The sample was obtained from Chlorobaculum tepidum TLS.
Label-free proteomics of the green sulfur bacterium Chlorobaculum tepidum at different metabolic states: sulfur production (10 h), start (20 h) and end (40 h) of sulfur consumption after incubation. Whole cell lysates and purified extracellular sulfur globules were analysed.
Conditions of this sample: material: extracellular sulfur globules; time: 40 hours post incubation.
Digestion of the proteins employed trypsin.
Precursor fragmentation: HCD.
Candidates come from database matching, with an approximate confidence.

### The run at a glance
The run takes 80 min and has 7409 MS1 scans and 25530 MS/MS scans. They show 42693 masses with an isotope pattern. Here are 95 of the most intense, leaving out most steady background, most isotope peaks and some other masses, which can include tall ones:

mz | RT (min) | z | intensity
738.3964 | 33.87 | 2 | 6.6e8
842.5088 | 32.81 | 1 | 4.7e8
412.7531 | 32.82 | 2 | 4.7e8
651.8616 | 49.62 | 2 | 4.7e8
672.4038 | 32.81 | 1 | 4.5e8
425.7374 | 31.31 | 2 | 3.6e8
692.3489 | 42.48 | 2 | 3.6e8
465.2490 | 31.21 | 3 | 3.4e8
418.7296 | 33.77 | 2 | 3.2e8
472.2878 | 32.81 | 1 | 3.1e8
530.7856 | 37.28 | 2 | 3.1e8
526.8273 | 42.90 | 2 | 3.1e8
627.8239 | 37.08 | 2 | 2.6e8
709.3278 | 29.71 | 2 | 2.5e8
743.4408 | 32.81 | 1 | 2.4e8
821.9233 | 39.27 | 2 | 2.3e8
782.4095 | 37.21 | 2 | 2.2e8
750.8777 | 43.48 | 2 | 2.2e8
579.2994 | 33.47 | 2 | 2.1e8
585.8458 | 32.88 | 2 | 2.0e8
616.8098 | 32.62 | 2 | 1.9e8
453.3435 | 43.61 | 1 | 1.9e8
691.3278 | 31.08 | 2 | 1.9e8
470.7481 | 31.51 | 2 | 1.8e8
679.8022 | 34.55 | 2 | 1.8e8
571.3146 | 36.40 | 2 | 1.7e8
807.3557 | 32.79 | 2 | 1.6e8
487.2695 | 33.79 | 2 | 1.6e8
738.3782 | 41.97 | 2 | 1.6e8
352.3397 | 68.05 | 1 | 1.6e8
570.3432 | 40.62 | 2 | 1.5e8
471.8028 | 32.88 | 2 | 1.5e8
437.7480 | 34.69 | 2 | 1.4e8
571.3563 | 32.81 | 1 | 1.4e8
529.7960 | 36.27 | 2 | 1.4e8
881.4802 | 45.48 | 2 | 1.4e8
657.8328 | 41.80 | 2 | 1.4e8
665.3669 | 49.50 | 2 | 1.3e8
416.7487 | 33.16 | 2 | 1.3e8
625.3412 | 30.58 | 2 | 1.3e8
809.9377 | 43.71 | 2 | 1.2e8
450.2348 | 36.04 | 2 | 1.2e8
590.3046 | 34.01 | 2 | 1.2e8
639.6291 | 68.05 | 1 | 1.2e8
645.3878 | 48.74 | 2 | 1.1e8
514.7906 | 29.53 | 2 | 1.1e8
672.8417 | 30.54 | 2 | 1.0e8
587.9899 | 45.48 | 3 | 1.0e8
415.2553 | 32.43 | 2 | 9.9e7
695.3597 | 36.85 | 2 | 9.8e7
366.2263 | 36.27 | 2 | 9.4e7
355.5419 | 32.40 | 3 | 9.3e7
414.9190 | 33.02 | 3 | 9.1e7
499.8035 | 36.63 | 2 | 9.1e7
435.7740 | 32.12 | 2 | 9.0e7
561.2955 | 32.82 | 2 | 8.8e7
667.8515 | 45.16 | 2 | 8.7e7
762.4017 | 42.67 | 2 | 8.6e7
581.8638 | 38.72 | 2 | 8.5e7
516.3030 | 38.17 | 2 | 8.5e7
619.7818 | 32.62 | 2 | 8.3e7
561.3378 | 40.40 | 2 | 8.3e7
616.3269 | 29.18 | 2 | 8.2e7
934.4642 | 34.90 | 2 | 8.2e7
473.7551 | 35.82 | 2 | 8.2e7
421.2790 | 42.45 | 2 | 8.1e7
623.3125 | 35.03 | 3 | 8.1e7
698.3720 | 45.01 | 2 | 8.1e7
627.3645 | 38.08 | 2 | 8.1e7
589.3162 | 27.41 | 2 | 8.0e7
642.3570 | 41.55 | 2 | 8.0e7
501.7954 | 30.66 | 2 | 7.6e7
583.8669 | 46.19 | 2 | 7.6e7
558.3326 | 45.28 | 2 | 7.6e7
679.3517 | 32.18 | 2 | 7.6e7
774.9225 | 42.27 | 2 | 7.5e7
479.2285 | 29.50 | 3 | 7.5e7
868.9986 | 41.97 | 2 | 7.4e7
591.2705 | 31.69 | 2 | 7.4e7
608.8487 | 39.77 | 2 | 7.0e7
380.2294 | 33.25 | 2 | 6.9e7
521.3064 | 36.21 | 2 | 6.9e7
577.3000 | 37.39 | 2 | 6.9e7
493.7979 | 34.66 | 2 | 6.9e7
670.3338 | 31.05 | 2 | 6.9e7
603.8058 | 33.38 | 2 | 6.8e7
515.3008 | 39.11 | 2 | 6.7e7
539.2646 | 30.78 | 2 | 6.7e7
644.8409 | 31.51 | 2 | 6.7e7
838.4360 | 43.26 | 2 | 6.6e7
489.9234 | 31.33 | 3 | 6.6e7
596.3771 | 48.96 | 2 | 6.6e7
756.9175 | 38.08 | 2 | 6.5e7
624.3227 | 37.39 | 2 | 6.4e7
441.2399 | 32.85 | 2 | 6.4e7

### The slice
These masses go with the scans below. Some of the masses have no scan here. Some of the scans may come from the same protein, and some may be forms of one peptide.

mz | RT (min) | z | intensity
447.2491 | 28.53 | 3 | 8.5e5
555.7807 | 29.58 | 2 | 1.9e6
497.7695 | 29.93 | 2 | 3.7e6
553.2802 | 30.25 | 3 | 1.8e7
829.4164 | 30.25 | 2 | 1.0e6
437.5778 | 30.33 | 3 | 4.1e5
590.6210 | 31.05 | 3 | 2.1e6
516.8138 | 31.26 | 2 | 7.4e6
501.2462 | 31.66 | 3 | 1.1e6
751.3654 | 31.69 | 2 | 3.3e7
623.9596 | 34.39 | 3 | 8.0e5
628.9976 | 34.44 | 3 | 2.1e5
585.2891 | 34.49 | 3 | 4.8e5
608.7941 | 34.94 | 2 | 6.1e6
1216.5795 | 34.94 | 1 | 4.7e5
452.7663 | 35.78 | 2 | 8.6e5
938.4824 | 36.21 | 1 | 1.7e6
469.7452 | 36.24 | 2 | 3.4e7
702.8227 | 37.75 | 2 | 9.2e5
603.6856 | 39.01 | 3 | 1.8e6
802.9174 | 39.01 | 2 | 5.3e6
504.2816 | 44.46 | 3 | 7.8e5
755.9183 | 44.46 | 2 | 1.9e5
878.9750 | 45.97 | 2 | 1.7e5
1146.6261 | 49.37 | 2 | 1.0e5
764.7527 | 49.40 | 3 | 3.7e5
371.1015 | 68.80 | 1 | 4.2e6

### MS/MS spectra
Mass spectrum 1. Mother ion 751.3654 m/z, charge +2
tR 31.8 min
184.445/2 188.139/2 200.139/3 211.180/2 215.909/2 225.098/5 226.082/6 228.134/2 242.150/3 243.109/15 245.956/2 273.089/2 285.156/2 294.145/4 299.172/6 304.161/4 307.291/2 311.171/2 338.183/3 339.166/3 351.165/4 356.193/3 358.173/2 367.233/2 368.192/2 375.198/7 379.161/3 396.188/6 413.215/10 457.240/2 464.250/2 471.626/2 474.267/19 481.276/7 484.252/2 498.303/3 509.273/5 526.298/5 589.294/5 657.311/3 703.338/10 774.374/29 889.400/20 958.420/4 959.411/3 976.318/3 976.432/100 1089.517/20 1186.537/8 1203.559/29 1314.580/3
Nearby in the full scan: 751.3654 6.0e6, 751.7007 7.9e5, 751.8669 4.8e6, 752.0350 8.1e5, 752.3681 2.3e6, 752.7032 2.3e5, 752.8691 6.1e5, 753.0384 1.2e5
Top hit: GLQNISDANDVAER
How sure: confident
Assigned peaks:
976.432	y9
1203.559	y11
774.374	y7
1089.517	y10
889.400	y8
474.267	y4
243.109	internal QN
413.215	b4
703.338	y6
1186.537	y11-17
375.198	y3
299.172	b3
396.188	b4-17
589.294	y5
509.273	b5-17
526.298	b5
958.420	y9-18
304.161	y2
200.139	internal NI-28
959.411	y9-17
498.303	a5
356.193	internal LQN
657.311	y12-18^2
242.150	internal LQ
228.134	internal NI
457.240	y4-17
358.173	y3-17

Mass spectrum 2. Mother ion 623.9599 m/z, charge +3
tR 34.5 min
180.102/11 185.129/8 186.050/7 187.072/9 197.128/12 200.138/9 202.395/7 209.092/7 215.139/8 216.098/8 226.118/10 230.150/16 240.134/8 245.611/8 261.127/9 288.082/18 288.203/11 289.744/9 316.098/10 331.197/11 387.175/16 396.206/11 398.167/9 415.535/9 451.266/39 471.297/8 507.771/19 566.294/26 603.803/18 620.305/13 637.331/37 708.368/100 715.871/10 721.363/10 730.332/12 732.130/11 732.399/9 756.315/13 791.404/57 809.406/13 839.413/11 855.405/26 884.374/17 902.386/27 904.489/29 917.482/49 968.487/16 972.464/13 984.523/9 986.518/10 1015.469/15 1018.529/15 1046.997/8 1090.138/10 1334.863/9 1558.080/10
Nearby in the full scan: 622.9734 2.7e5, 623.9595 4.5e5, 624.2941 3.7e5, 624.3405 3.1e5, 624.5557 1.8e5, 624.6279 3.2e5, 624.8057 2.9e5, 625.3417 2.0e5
Top hit: GDDAKEGTQLM[Oxidation]AADYLR
How sure: confident
Assigned peaks:
708.368	y6
791.404	y7-64
451.266	y3
637.331	y5
904.489	y8-64
902.386	b9
566.294	y4
855.405	y7
288.082	b3
884.374	b9-18
968.487	y8
1015.469	b10
756.315	b8-18
620.305	y5-17
288.203	y2

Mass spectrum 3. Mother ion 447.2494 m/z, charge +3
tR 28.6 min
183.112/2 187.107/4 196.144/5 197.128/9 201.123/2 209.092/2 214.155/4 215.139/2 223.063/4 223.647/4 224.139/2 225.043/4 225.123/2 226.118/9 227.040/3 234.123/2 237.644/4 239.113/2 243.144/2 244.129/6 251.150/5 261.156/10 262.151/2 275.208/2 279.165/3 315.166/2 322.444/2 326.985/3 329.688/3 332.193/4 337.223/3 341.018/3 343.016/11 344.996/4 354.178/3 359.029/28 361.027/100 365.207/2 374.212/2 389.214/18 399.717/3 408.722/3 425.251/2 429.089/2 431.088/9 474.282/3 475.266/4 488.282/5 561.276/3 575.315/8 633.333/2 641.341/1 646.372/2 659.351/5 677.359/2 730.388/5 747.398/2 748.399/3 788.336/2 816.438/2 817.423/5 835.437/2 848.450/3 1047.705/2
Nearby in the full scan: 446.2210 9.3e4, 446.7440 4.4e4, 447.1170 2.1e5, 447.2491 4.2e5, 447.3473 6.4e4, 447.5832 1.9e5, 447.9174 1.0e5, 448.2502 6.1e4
Top hit: QILHTTASVGANK
How sure: confident
Assigned peaks:
389.214	y4
261.156	y2
575.315	y6
244.129	y2-17
488.282	y5
237.644	b4-18^2
475.266	b4-17
214.155	a2
332.193	y3
337.223	b3-18
848.450	y9
748.399	b7-17
474.282	b4-18
224.139	b2-18
835.437	b8-17
677.359	b6-17
747.398	y8
225.123	b2-17
243.144	y2-18
374.212	b7-18^2
315.166	y3-17

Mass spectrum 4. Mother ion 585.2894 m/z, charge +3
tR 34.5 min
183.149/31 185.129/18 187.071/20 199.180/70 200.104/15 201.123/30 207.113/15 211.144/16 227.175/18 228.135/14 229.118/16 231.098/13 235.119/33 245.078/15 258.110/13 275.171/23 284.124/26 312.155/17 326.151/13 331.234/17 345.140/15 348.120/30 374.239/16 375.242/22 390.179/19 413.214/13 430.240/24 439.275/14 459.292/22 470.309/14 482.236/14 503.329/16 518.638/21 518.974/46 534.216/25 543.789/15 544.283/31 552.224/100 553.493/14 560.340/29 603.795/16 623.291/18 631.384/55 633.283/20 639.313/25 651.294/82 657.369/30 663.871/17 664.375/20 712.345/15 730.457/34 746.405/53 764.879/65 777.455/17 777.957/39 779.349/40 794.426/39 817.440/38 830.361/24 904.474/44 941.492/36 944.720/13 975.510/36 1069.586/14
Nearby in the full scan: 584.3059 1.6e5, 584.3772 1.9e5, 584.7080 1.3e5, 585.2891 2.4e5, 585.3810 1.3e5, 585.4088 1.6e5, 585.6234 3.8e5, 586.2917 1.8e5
Top hit: HPMDAVQASADATGAALK
How sure: confident
Assigned peaks:
552.224	b5
651.294	b6
631.384	y7
746.405	y8
904.474	y10
779.349	b7
817.440	y9
975.510	y11
235.119	b2
560.340	y6
534.216	b5-18
459.292	y5
633.283	b6-18
390.179	b7^2
331.234	y3
345.140	internal ASAD
200.104	internal GAA
258.110	internal ADA
326.151	b6^2

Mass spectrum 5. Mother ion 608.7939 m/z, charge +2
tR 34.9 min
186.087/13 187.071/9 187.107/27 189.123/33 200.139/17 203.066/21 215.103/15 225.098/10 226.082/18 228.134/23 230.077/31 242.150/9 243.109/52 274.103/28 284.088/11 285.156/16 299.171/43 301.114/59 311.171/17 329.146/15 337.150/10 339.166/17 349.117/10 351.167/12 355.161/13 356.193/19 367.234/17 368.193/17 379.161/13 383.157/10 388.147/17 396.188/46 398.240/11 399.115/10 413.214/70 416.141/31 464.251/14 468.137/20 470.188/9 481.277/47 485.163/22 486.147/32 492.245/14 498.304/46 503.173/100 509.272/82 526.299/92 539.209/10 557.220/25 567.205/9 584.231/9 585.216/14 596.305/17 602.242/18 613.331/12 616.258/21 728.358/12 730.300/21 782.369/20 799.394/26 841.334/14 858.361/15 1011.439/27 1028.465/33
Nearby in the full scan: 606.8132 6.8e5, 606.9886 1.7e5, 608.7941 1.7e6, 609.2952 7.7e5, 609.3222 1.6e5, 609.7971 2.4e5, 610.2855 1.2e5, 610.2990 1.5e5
Against scan 1, the neutral mass is about 285.14 Da lighter. Shared peaks include that scan's b3, b4 and b5. Shifted by that mass: scan 1's y4 to 189.123 (y2 here).
Top hit: GLQNISDANDVA
How sure: confident
Assigned peaks:
526.299	b5
509.272	b5-17
413.214	b4
301.114	internal DAN
498.304	a5
396.188	b4-17
299.171	b3
189.123	y2
1028.465	b10
416.141	internal DAND
274.103	internal SDA
1011.439	b10-17
799.394	b8
782.369	b8-17
356.193	internal LQN
596.305	b6-17
388.147	internal SDAN
329.146	internal NDV
613.331	b6
728.358	b7

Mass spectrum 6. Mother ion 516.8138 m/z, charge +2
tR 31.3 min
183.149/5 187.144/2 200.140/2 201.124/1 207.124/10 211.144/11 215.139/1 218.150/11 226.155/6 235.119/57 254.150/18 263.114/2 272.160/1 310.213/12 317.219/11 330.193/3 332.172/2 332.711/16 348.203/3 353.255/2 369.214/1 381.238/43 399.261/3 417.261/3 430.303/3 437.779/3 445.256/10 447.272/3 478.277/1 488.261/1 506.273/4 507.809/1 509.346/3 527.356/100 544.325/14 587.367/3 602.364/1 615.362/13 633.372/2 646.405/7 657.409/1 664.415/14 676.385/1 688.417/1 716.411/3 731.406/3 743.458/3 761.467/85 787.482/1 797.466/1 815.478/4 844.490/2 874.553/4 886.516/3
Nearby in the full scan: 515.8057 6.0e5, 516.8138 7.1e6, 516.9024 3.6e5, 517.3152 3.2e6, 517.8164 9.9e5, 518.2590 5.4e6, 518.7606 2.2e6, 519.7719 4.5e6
Top hit: GTIPHPIVAK
How sure: confident
Assigned peaks:
527.356	y5
761.467	y7
235.119	internal PH
381.238	y7^2
254.150	b3-18
332.711	y6^2
544.325	internal PHPIV
664.415	y6
615.362	internal PHPIVA
310.213	internal PIV
317.219	y3
218.150	y2
211.144	internal IP
445.256	internal IPHP
207.124	internal PH-28
183.149	internal IP-28
506.273	b5
815.478	b8
874.553	y8
437.779	y8^2
886.516	b9
716.411	b7
430.303	y4
348.203	internal IPH
447.272	internal HPIV
187.144	internal TI-28
200.140	y2-18
332.172	internal PHP
787.482	a8
272.160	b3
201.124	y2-17
688.417	a7
478.277	a5
507.809	precursor-18^2
797.466	b8-18
369.214	b4
215.139	internal TI
488.261	b5-18

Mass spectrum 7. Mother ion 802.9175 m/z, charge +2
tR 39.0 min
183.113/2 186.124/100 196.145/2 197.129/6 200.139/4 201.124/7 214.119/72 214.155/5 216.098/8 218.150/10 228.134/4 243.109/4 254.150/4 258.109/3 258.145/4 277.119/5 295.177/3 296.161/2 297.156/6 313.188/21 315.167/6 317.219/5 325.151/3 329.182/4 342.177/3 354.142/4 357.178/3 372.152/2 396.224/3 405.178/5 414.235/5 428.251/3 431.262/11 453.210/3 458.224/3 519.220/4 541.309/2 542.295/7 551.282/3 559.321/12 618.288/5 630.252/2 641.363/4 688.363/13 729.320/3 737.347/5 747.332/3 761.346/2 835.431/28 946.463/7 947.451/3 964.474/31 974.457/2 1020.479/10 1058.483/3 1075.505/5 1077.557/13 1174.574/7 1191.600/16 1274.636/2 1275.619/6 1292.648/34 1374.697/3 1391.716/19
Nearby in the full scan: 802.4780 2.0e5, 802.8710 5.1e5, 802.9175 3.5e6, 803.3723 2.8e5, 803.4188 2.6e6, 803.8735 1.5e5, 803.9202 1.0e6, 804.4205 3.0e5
Top hit: NVVTNLEFEQNVAK
How sure: confident
Assigned peaks:
186.124	a2
214.119	b2
1292.648	y11
964.474	y8
835.431	y7
313.188	b3
1391.716	y12
1191.600	y10
1077.557	y9
688.363	y6
559.321	y5
431.262	y4
218.150	y2
216.098	internal TN
542.295	y5-17
946.463	y8-18
201.124	y2-17
1174.574	b10
297.156	internal VTN-18
1275.619	y11-17
315.167	internal VTN
414.235	b4
277.119	internal EF
317.219	y3
405.178	internal FEQ
519.220	internal FEQN
228.134	internal NL
243.109	internal QN
200.139	y2-18
354.142	internal EQN-18
329.182	internal TNL
641.363	b6
357.178	internal NLE
458.224	internal TNLE
1374.697	y12-17
947.451	y8-17
295.177	b3-18
342.177	internal QNV
396.224	b4-18
258.109	internal EQ
428.251	internal VTNL
296.161	b3-17
372.152	internal EQN
1274.636	y11-18

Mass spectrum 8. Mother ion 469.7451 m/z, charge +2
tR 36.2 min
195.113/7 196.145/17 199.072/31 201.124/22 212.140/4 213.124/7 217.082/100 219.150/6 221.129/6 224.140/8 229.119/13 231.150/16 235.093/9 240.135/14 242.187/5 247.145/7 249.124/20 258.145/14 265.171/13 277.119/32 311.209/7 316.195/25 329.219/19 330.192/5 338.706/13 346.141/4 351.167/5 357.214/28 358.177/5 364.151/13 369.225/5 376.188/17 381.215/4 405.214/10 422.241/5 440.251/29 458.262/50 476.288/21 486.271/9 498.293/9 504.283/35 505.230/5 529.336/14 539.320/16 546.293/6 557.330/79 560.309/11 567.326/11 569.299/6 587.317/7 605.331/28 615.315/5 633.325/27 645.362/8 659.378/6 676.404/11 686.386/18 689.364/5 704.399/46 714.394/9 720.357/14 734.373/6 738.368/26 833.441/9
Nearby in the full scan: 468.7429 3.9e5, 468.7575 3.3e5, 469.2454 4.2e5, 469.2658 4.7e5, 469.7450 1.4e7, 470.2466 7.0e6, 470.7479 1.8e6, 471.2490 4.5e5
Top hit: SLKEVFES
How sure: confident
Assigned peaks:
217.082	y2-18
557.330	b5
458.262	b4
704.399	b6
504.283	internal KEVF
277.119	internal FE
440.251	b4-18
357.214	internal KEV
738.368	y6
201.124	b2
249.124	internal FE-28
329.219	b3
686.386	b6-18
376.188	internal EVF
539.320	b5-18
240.135	internal KE-18
529.336	a5
720.357	y6-18
258.145	internal KE
229.119	internal EV
364.151	y3-18
676.404	a6
235.093	y2
833.441	b7
247.145	internal VF
311.209	b3-18
219.150	internal VF-28
505.230	internal EVFE
358.177	internal EVF-18
242.187	internal LK

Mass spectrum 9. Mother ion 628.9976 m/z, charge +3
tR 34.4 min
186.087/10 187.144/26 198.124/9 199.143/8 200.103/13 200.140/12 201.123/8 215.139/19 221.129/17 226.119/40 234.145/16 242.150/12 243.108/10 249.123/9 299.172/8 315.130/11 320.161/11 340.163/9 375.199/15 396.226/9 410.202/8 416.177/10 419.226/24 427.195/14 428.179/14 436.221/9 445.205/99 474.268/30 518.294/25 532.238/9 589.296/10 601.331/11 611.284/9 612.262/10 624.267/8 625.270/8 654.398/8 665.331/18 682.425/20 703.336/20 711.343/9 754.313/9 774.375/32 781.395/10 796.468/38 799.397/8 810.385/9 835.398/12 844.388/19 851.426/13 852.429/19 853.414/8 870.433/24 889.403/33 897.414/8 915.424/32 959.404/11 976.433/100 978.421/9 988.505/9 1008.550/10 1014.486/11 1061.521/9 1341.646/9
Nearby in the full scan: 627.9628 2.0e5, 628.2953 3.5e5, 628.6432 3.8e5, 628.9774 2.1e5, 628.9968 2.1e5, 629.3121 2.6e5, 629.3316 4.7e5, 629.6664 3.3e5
Against scan 1, this peptide measures about 383.25 Da heavier. Recurring here: that scan's y3, y4, y5, y6, y7, y8 and y9. Moved by the same mass: that scan's b3 to 682.425 (b7 here), b4 to 796.468 (b8 here).
Top hit: AAIKGLQNISDANDVAER
How sure: confident
Assigned peaks:
976.433	y9
445.205	y8^2
796.468	b8
889.403	y8
774.375	y7
474.268	y4
703.336	y6
682.425	b7
375.199	y3
959.404	y9-17
589.296	y5
299.172	internal GLQ

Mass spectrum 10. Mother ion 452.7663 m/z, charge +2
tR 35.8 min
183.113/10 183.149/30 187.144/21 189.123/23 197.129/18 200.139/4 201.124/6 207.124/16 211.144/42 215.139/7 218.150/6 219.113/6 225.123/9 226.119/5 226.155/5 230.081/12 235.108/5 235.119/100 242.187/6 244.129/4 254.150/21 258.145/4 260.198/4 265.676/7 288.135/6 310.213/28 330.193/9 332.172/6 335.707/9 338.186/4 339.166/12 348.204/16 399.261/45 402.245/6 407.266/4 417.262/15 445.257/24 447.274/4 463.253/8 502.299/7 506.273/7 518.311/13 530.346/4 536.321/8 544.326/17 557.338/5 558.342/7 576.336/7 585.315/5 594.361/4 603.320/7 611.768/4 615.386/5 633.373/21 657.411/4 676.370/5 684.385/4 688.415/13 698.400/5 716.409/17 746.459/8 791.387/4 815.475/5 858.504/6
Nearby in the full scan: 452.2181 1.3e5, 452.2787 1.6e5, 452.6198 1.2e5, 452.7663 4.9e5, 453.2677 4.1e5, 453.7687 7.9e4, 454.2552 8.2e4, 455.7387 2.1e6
Compared with scan 6, this peptide measures about 128.10 Da lighter. The peaks in common include scan 6's b5, b7 and b8. Shifted by that mass: scan 6's y3 to 189.123 (y2 here), y5 to 399.261 (y4 here), y6 to 536.321 (y5 here), y7 to 633.373 (y6 here), y8 to 746.459 (y7 here).
Top hit: GTIPHPIVA
How sure: confident
Assigned peaks:
399.261	y4
310.213	internal PIV
445.257	internal IPHP
189.123	y2
633.373	y6
254.150	b3-18
716.409	b7
544.326	internal PHPIV
348.204	internal IPH
688.415	a7
536.321	y5
746.459	y7
603.320	b6
506.273	b5
332.172	internal PHP
585.315	b6-18
815.475	b8
698.400	b7-18
447.274	internal HPIV

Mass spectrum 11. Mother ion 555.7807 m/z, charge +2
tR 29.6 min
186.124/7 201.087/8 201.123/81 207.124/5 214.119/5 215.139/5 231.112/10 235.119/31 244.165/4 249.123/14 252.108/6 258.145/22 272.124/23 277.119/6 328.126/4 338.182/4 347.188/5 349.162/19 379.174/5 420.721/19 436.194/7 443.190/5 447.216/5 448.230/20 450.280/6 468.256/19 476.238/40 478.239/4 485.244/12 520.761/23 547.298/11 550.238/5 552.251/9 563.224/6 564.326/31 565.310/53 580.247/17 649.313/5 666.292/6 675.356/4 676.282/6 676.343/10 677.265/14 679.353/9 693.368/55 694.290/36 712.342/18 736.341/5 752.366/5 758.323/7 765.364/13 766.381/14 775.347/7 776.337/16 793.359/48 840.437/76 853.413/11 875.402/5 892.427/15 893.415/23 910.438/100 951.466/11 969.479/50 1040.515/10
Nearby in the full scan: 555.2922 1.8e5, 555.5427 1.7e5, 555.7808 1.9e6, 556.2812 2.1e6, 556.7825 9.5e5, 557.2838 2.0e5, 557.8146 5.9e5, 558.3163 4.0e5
Top hit: SLGSSNPHNVV
How sure: confident
Assigned peaks:
910.438	y9
201.123	b2
565.310	y5
893.415	y9-17
258.145	b3
448.230	internal PHNV
468.256	y4
349.162	internal NPH
892.427	y9-18
766.381	y7
853.413	y8
679.353	y6
436.194	internal SNPH

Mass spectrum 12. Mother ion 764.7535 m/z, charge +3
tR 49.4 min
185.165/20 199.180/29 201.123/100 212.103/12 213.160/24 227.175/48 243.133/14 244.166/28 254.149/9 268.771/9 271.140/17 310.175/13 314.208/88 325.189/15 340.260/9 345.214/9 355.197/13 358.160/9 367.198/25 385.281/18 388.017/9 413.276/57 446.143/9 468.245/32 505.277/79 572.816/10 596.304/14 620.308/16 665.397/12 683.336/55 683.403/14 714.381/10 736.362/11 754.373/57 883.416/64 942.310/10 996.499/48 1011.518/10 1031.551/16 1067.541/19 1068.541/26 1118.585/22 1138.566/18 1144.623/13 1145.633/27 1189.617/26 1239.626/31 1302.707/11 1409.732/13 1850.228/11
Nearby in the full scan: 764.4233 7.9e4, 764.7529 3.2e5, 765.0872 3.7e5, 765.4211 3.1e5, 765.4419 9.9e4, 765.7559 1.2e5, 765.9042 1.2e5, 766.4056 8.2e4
Top hit: TVLVVGGGVTGLTAALEASQTGYK
How sure: confident
Assigned peaks:
201.123	b2
314.208	b3
883.416	y8
754.373	y7
413.276	b4
683.336	y6
996.499	y9
468.245	y4
1239.626	y12
367.198	y3
213.160	internal VL
185.165	internal VL-28
1067.541	y10
1138.566	y11
385.281	a4
271.140	internal VGGG
620.308	y12^2
596.304	y5
683.403	b8
243.133	internal LE
310.175	y2
1409.732	y14
665.397	b8-18
736.362	y7-18

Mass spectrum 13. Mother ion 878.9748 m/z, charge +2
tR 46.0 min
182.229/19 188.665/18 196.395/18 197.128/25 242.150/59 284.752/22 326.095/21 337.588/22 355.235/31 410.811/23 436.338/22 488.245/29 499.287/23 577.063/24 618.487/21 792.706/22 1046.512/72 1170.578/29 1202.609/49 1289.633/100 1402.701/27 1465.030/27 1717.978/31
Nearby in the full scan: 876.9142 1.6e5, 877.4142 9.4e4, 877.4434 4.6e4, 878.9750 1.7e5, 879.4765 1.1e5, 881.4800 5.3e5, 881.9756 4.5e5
Top hit: AGLIISGVGVTLGDEEAR
How sure: probable
Assigned peaks:
1289.633	y13
1046.512	y10
242.150	b3
1202.609	y12
355.235	b4

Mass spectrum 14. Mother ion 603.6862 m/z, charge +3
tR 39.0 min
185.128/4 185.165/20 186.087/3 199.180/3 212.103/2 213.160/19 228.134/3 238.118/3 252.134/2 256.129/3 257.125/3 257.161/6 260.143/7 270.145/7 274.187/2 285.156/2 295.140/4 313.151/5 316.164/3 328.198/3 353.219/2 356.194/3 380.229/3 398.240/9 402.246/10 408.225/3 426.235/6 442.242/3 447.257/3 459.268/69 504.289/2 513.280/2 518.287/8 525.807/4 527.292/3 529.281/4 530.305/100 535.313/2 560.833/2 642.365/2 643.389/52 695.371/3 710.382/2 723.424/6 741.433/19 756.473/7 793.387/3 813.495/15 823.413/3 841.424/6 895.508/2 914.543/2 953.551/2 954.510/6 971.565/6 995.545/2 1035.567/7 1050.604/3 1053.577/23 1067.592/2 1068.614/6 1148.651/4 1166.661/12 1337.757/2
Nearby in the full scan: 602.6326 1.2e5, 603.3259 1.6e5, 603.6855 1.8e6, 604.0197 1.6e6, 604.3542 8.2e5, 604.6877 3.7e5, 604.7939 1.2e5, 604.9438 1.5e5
Top hit: VLMKPATPGTGLIAGGAVR
How sure: confident
Assigned peaks:
530.305	y6
459.268	y5
643.389	y7
1053.577	b11
185.165	a2
213.160	b2
741.433	b7
813.495	y9
1166.661	b12
402.246	y4
398.240	internal KPAT
518.287	b11-18^2
260.143	internal MK
756.473	y8
1035.567	b11-18
270.145	internal PAT
723.424	b7-18
1068.614	y12
426.235	internal PGTGL
971.565	y11
257.161	y2-17
313.151	internal PGTG
1148.651	b12-18
525.807	y12-18^2
185.128	internal IA
238.118	internal TPG-18
1050.604	y12-18
186.087	internal AGG
228.134	internal GAV
257.125	internal AGGA
527.292	b11^2
442.242	y5-17
328.198	y3-17
256.129	internal TPG
513.280	y6-17
914.543	y10
895.508	b9
953.551	y11-18
274.187	y2
1337.757	y15
285.156	internal GGAV
252.134	internal PAT-18

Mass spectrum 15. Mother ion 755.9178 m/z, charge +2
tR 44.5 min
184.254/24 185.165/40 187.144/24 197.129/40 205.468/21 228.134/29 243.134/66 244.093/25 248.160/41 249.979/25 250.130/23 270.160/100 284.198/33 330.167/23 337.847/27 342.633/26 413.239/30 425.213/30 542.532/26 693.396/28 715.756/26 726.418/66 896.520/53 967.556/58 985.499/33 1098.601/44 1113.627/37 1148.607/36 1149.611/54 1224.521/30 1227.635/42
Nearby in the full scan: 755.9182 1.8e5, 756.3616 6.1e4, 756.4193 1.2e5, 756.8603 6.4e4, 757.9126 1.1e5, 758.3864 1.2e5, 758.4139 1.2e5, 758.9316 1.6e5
Top hit: AVLEMAGIHDILTK
How sure: probable
Assigned peaks:
726.418	y6
967.556	y9
896.520	y8
1098.601	y10
1227.635	y11
248.160	y2
284.198	b3
413.239	b4

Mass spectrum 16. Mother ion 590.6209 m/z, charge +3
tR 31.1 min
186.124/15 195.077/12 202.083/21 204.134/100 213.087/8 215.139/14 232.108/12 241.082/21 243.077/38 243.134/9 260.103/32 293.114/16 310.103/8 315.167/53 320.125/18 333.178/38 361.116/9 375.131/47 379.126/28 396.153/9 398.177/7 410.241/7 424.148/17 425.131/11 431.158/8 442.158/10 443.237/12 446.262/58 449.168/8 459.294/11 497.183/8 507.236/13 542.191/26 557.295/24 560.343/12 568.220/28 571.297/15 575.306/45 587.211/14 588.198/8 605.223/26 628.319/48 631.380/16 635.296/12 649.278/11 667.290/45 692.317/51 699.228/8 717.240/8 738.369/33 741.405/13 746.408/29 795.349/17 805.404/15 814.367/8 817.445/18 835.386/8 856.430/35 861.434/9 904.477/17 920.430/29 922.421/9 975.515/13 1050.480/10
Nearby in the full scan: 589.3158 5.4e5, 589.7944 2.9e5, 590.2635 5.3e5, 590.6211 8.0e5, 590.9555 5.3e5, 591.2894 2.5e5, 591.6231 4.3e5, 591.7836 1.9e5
Compared with scan 4, the neutral mass is about 15.99 Da heavier. The peaks in common include that scan's y5, y6, y7, y8, y9, y10 and y11. Moved by the same mass, divided by the ion's charge: that scan's b5 to 568.220, b6 to 667.290, b7 to 795.349, b7^2 to 398.177.
Top hit: HPM[Oxidation]DAVQASADATGAALK
How sure: confident
Assigned peaks:
667.290	b6
746.408	y8
568.220	b5
817.445	y9
795.349	b7
904.477	y10
631.380	y7
975.515	y11
560.343	y6
649.278	b6-18
459.294	y5
497.183	b4
398.177	b7^2

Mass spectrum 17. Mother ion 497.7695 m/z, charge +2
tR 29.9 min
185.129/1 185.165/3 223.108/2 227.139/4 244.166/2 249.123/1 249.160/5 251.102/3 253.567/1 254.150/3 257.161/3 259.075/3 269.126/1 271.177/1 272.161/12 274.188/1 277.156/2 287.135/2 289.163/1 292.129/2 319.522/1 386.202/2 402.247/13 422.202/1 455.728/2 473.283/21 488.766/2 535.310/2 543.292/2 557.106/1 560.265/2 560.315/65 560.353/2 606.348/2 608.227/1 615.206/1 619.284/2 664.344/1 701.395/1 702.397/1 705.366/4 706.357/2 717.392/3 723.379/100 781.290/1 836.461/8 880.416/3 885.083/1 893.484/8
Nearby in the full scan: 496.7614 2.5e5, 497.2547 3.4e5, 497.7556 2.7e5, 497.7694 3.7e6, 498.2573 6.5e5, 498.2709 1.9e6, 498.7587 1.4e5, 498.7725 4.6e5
Top hit: TGIYSAGAVR
How sure: confident
Assigned peaks:
723.379	y7
560.315	y6
473.283	y5
402.247	y4
272.161	b3
893.484	y9
836.461	y8
249.160	internal IY-28
705.366	y7-18
254.150	b3-18
257.161	y2-17
251.102	internal YS
277.156	internal IY
287.135	internal SAGA
223.108	internal YS-28
244.166	a3
706.357	y7-17
488.766	precursor-18^2
543.292	y6-17
274.188	y2

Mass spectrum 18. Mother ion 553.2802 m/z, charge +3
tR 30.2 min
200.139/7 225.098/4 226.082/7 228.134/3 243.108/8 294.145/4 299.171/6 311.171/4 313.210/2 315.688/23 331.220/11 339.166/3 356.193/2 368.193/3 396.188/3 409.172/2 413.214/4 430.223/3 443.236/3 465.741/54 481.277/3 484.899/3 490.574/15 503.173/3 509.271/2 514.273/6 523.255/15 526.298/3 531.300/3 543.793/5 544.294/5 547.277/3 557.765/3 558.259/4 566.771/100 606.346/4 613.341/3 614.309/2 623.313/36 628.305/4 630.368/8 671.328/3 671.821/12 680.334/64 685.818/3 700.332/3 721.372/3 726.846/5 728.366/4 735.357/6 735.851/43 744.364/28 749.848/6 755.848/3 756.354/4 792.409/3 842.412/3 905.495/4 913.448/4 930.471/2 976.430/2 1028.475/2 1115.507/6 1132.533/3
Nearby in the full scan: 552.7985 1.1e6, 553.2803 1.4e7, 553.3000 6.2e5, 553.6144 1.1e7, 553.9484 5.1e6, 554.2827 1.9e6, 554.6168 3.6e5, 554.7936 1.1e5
Against scan 1, this peptide measures about 156.10 Da heavier. Recurring here: that scan's b3, b4 and b5. Moved by the same mass: that scan's y3 to 531.300 (y4 here), y4 to 630.368 (y5 here), y7 to 930.471 (y8 here), y9 to 1132.533 (y10 here).
Top hit: GLQNISDANDVAERR
How sure: confident
Assigned peaks:
566.771	y10^2
680.334	y12^2
465.741	y8^2
735.851	y13-17^2
623.313	y11^2
744.364	y13^2
315.688	y5^2
523.255	y9^2
671.821	y12-17^2
331.220	y2
630.368	y5
243.108	internal QN
200.139	internal NI-28
1115.507	y10-17
514.273	y4-17
735.357	y13-18^2
299.171	b3
558.259	y10-17^2
413.214	b4
842.412	y7-17
547.277	precursor-18^3
396.188	b4-17
228.134	internal NI
671.328	y12-18^2
430.223	y7^2
531.300	y4
557.765	y10-18^2
526.298	b5
443.236	y3-17
1132.533	y10
930.471	y8
356.193	internal LQN
313.210	y2-18
614.309	y11-18^2
509.271	b5-17
Probably mixed in: QALADTGLSTK/2 at m/z 552.80, with y6 606.346, y7 721.372, y8 792.409, y9 905.495

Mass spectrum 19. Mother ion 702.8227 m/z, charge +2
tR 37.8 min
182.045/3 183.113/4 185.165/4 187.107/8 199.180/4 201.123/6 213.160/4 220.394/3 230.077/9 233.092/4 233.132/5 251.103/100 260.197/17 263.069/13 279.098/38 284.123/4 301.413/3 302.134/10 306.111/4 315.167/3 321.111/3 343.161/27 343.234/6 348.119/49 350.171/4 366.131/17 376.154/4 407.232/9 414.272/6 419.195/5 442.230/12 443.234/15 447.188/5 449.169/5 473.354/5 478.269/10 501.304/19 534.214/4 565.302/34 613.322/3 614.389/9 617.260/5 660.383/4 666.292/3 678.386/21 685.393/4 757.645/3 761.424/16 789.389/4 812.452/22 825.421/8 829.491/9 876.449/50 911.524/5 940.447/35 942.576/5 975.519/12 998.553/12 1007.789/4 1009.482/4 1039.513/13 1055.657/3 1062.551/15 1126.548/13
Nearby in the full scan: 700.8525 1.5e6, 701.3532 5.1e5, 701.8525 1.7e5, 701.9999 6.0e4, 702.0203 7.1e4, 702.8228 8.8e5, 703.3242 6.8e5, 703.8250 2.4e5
Top hit: DYSVDM[Oxidation]ISAM[Oxidation]IK
How sure: confident
Assigned peaks:
251.103	a2
876.449	y8-64
348.119	b3-18
279.098	b2
940.447	y8
565.302	y5
678.386	y6
501.304	y5-64
260.197	y2
366.131	b3
761.424	y7-64
1062.551	y10-64
1126.548	y10
1039.513	y9
263.069	internal DM[Oxidation]
975.519	y9-64
478.269	y4
302.134	internal SVD
407.232	y3
614.389	y6-64
825.421	y7
187.107	internal SV
343.234	y3-64
414.272	y4-64
201.123	internal IS
449.169	internal SVDM[Oxidation]
419.195	internal M[Oxidation]ISA
447.188	b4-18
376.154	internal DM[Oxidation]I
350.171	internal YSV
306.111	internal SAM[Oxidation]
284.123	internal SVD-18
183.113	internal IS-18

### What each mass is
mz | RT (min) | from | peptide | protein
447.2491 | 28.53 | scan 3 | QILHTTASVGANK | thiF
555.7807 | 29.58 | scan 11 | SLGSSNPHNVV | rpsE
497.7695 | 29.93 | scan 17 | TGIYSAGAVR | Heterodisulfide reductase, subunit A/hydrogenase, delta subunit, putative (Q8KE25)
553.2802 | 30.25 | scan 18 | GLQNISDANDVAERR | rpsE
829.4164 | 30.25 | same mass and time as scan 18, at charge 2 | GLQNISDANDVAERR | rpsE
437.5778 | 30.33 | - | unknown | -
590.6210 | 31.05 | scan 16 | HPM[Oxidation]DAVQASADATGAALK | Heterodisulfide reductase, subunit A/hydrogenase, delta subunit, putative (Q8KE25)
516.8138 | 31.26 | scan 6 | GTIPHPIVAK | rpsE
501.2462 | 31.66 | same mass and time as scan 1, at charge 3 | GLQNISDANDVAER | rpsE
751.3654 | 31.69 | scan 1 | GLQNISDANDVAER | rpsE
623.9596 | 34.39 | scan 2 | GDDAKEGTQLM[Oxidation]AADYLR | Heterodisulfide reductase, subunit A/hydrogenase, delta subunit, putative (Q8KE25)
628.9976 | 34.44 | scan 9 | AAIKGLQNISDANDVAER | rpsE
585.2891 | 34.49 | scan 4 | HPMDAVQASADATGAALK | Heterodisulfide reductase, subunit A/hydrogenase, delta subunit, putative (Q8KE25)
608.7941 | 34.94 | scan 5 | GLQNISDANDVA | rpsE
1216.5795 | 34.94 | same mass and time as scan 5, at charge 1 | GLQNISDANDVA | rpsE
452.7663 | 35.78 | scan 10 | GTIPHPIVA | rpsE
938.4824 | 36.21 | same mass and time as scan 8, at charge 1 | SLKEVFES | rpsE
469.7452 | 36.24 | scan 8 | SLKEVFES | rpsE
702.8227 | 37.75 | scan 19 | DYSVDM[Oxidation]ISAM[Oxidation]IK | Heterodisulfide reductase, subunit A/hydrogenase, delta subunit, putative (Q8KE25)
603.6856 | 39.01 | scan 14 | VLMKPATPGTGLIAGGAVR | rpsE
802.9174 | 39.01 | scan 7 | NVVTNLEFEQNVAK | Heterodisulfide reductase, subunit A/hydrogenase, delta subunit, putative (Q8KE25)
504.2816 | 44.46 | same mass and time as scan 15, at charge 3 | AVLEMAGIHDILTK | rpsE
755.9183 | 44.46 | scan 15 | AVLEMAGIHDILTK | rpsE
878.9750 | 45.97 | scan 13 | AGLIISGVGVTLGDEEAR | Sigma-54-dependent transcriptional regulator (Q8KG60)
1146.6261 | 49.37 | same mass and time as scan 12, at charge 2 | TVLVVGGGVTGLTAALEASQTGYK | Heterodisulfide reductase, subunit A/hydrogenase, delta subunit, putative (Q8KE25)
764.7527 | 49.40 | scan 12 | TVLVVGGGVTGLTAALEASQTGYK | Heterodisulfide reductase, subunit A/hydrogenase, delta subunit, putative (Q8KE25)
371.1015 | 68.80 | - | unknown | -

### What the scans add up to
- Scans 1, 5, 6, 8, 9, 10, 11, 14, 15 and 18: 10 peptides of Small ribosomal subunit protein uS5 (rpsE, Q8KAI8). These scans cover residues 84-93, 99-142, 144-162 and 165-172 of its 172 residues.
- Scans 2, 4, 7, 12, 16, 17 and 19: 6 peptides of Heterodisulfide reductase, subunit A/hydrogenase, delta subunit, putative (CT0867, Q8KE25). These scans cover residues 105-121, 143-166, 274-287, 489-516 and 596-607 of its 750 residues.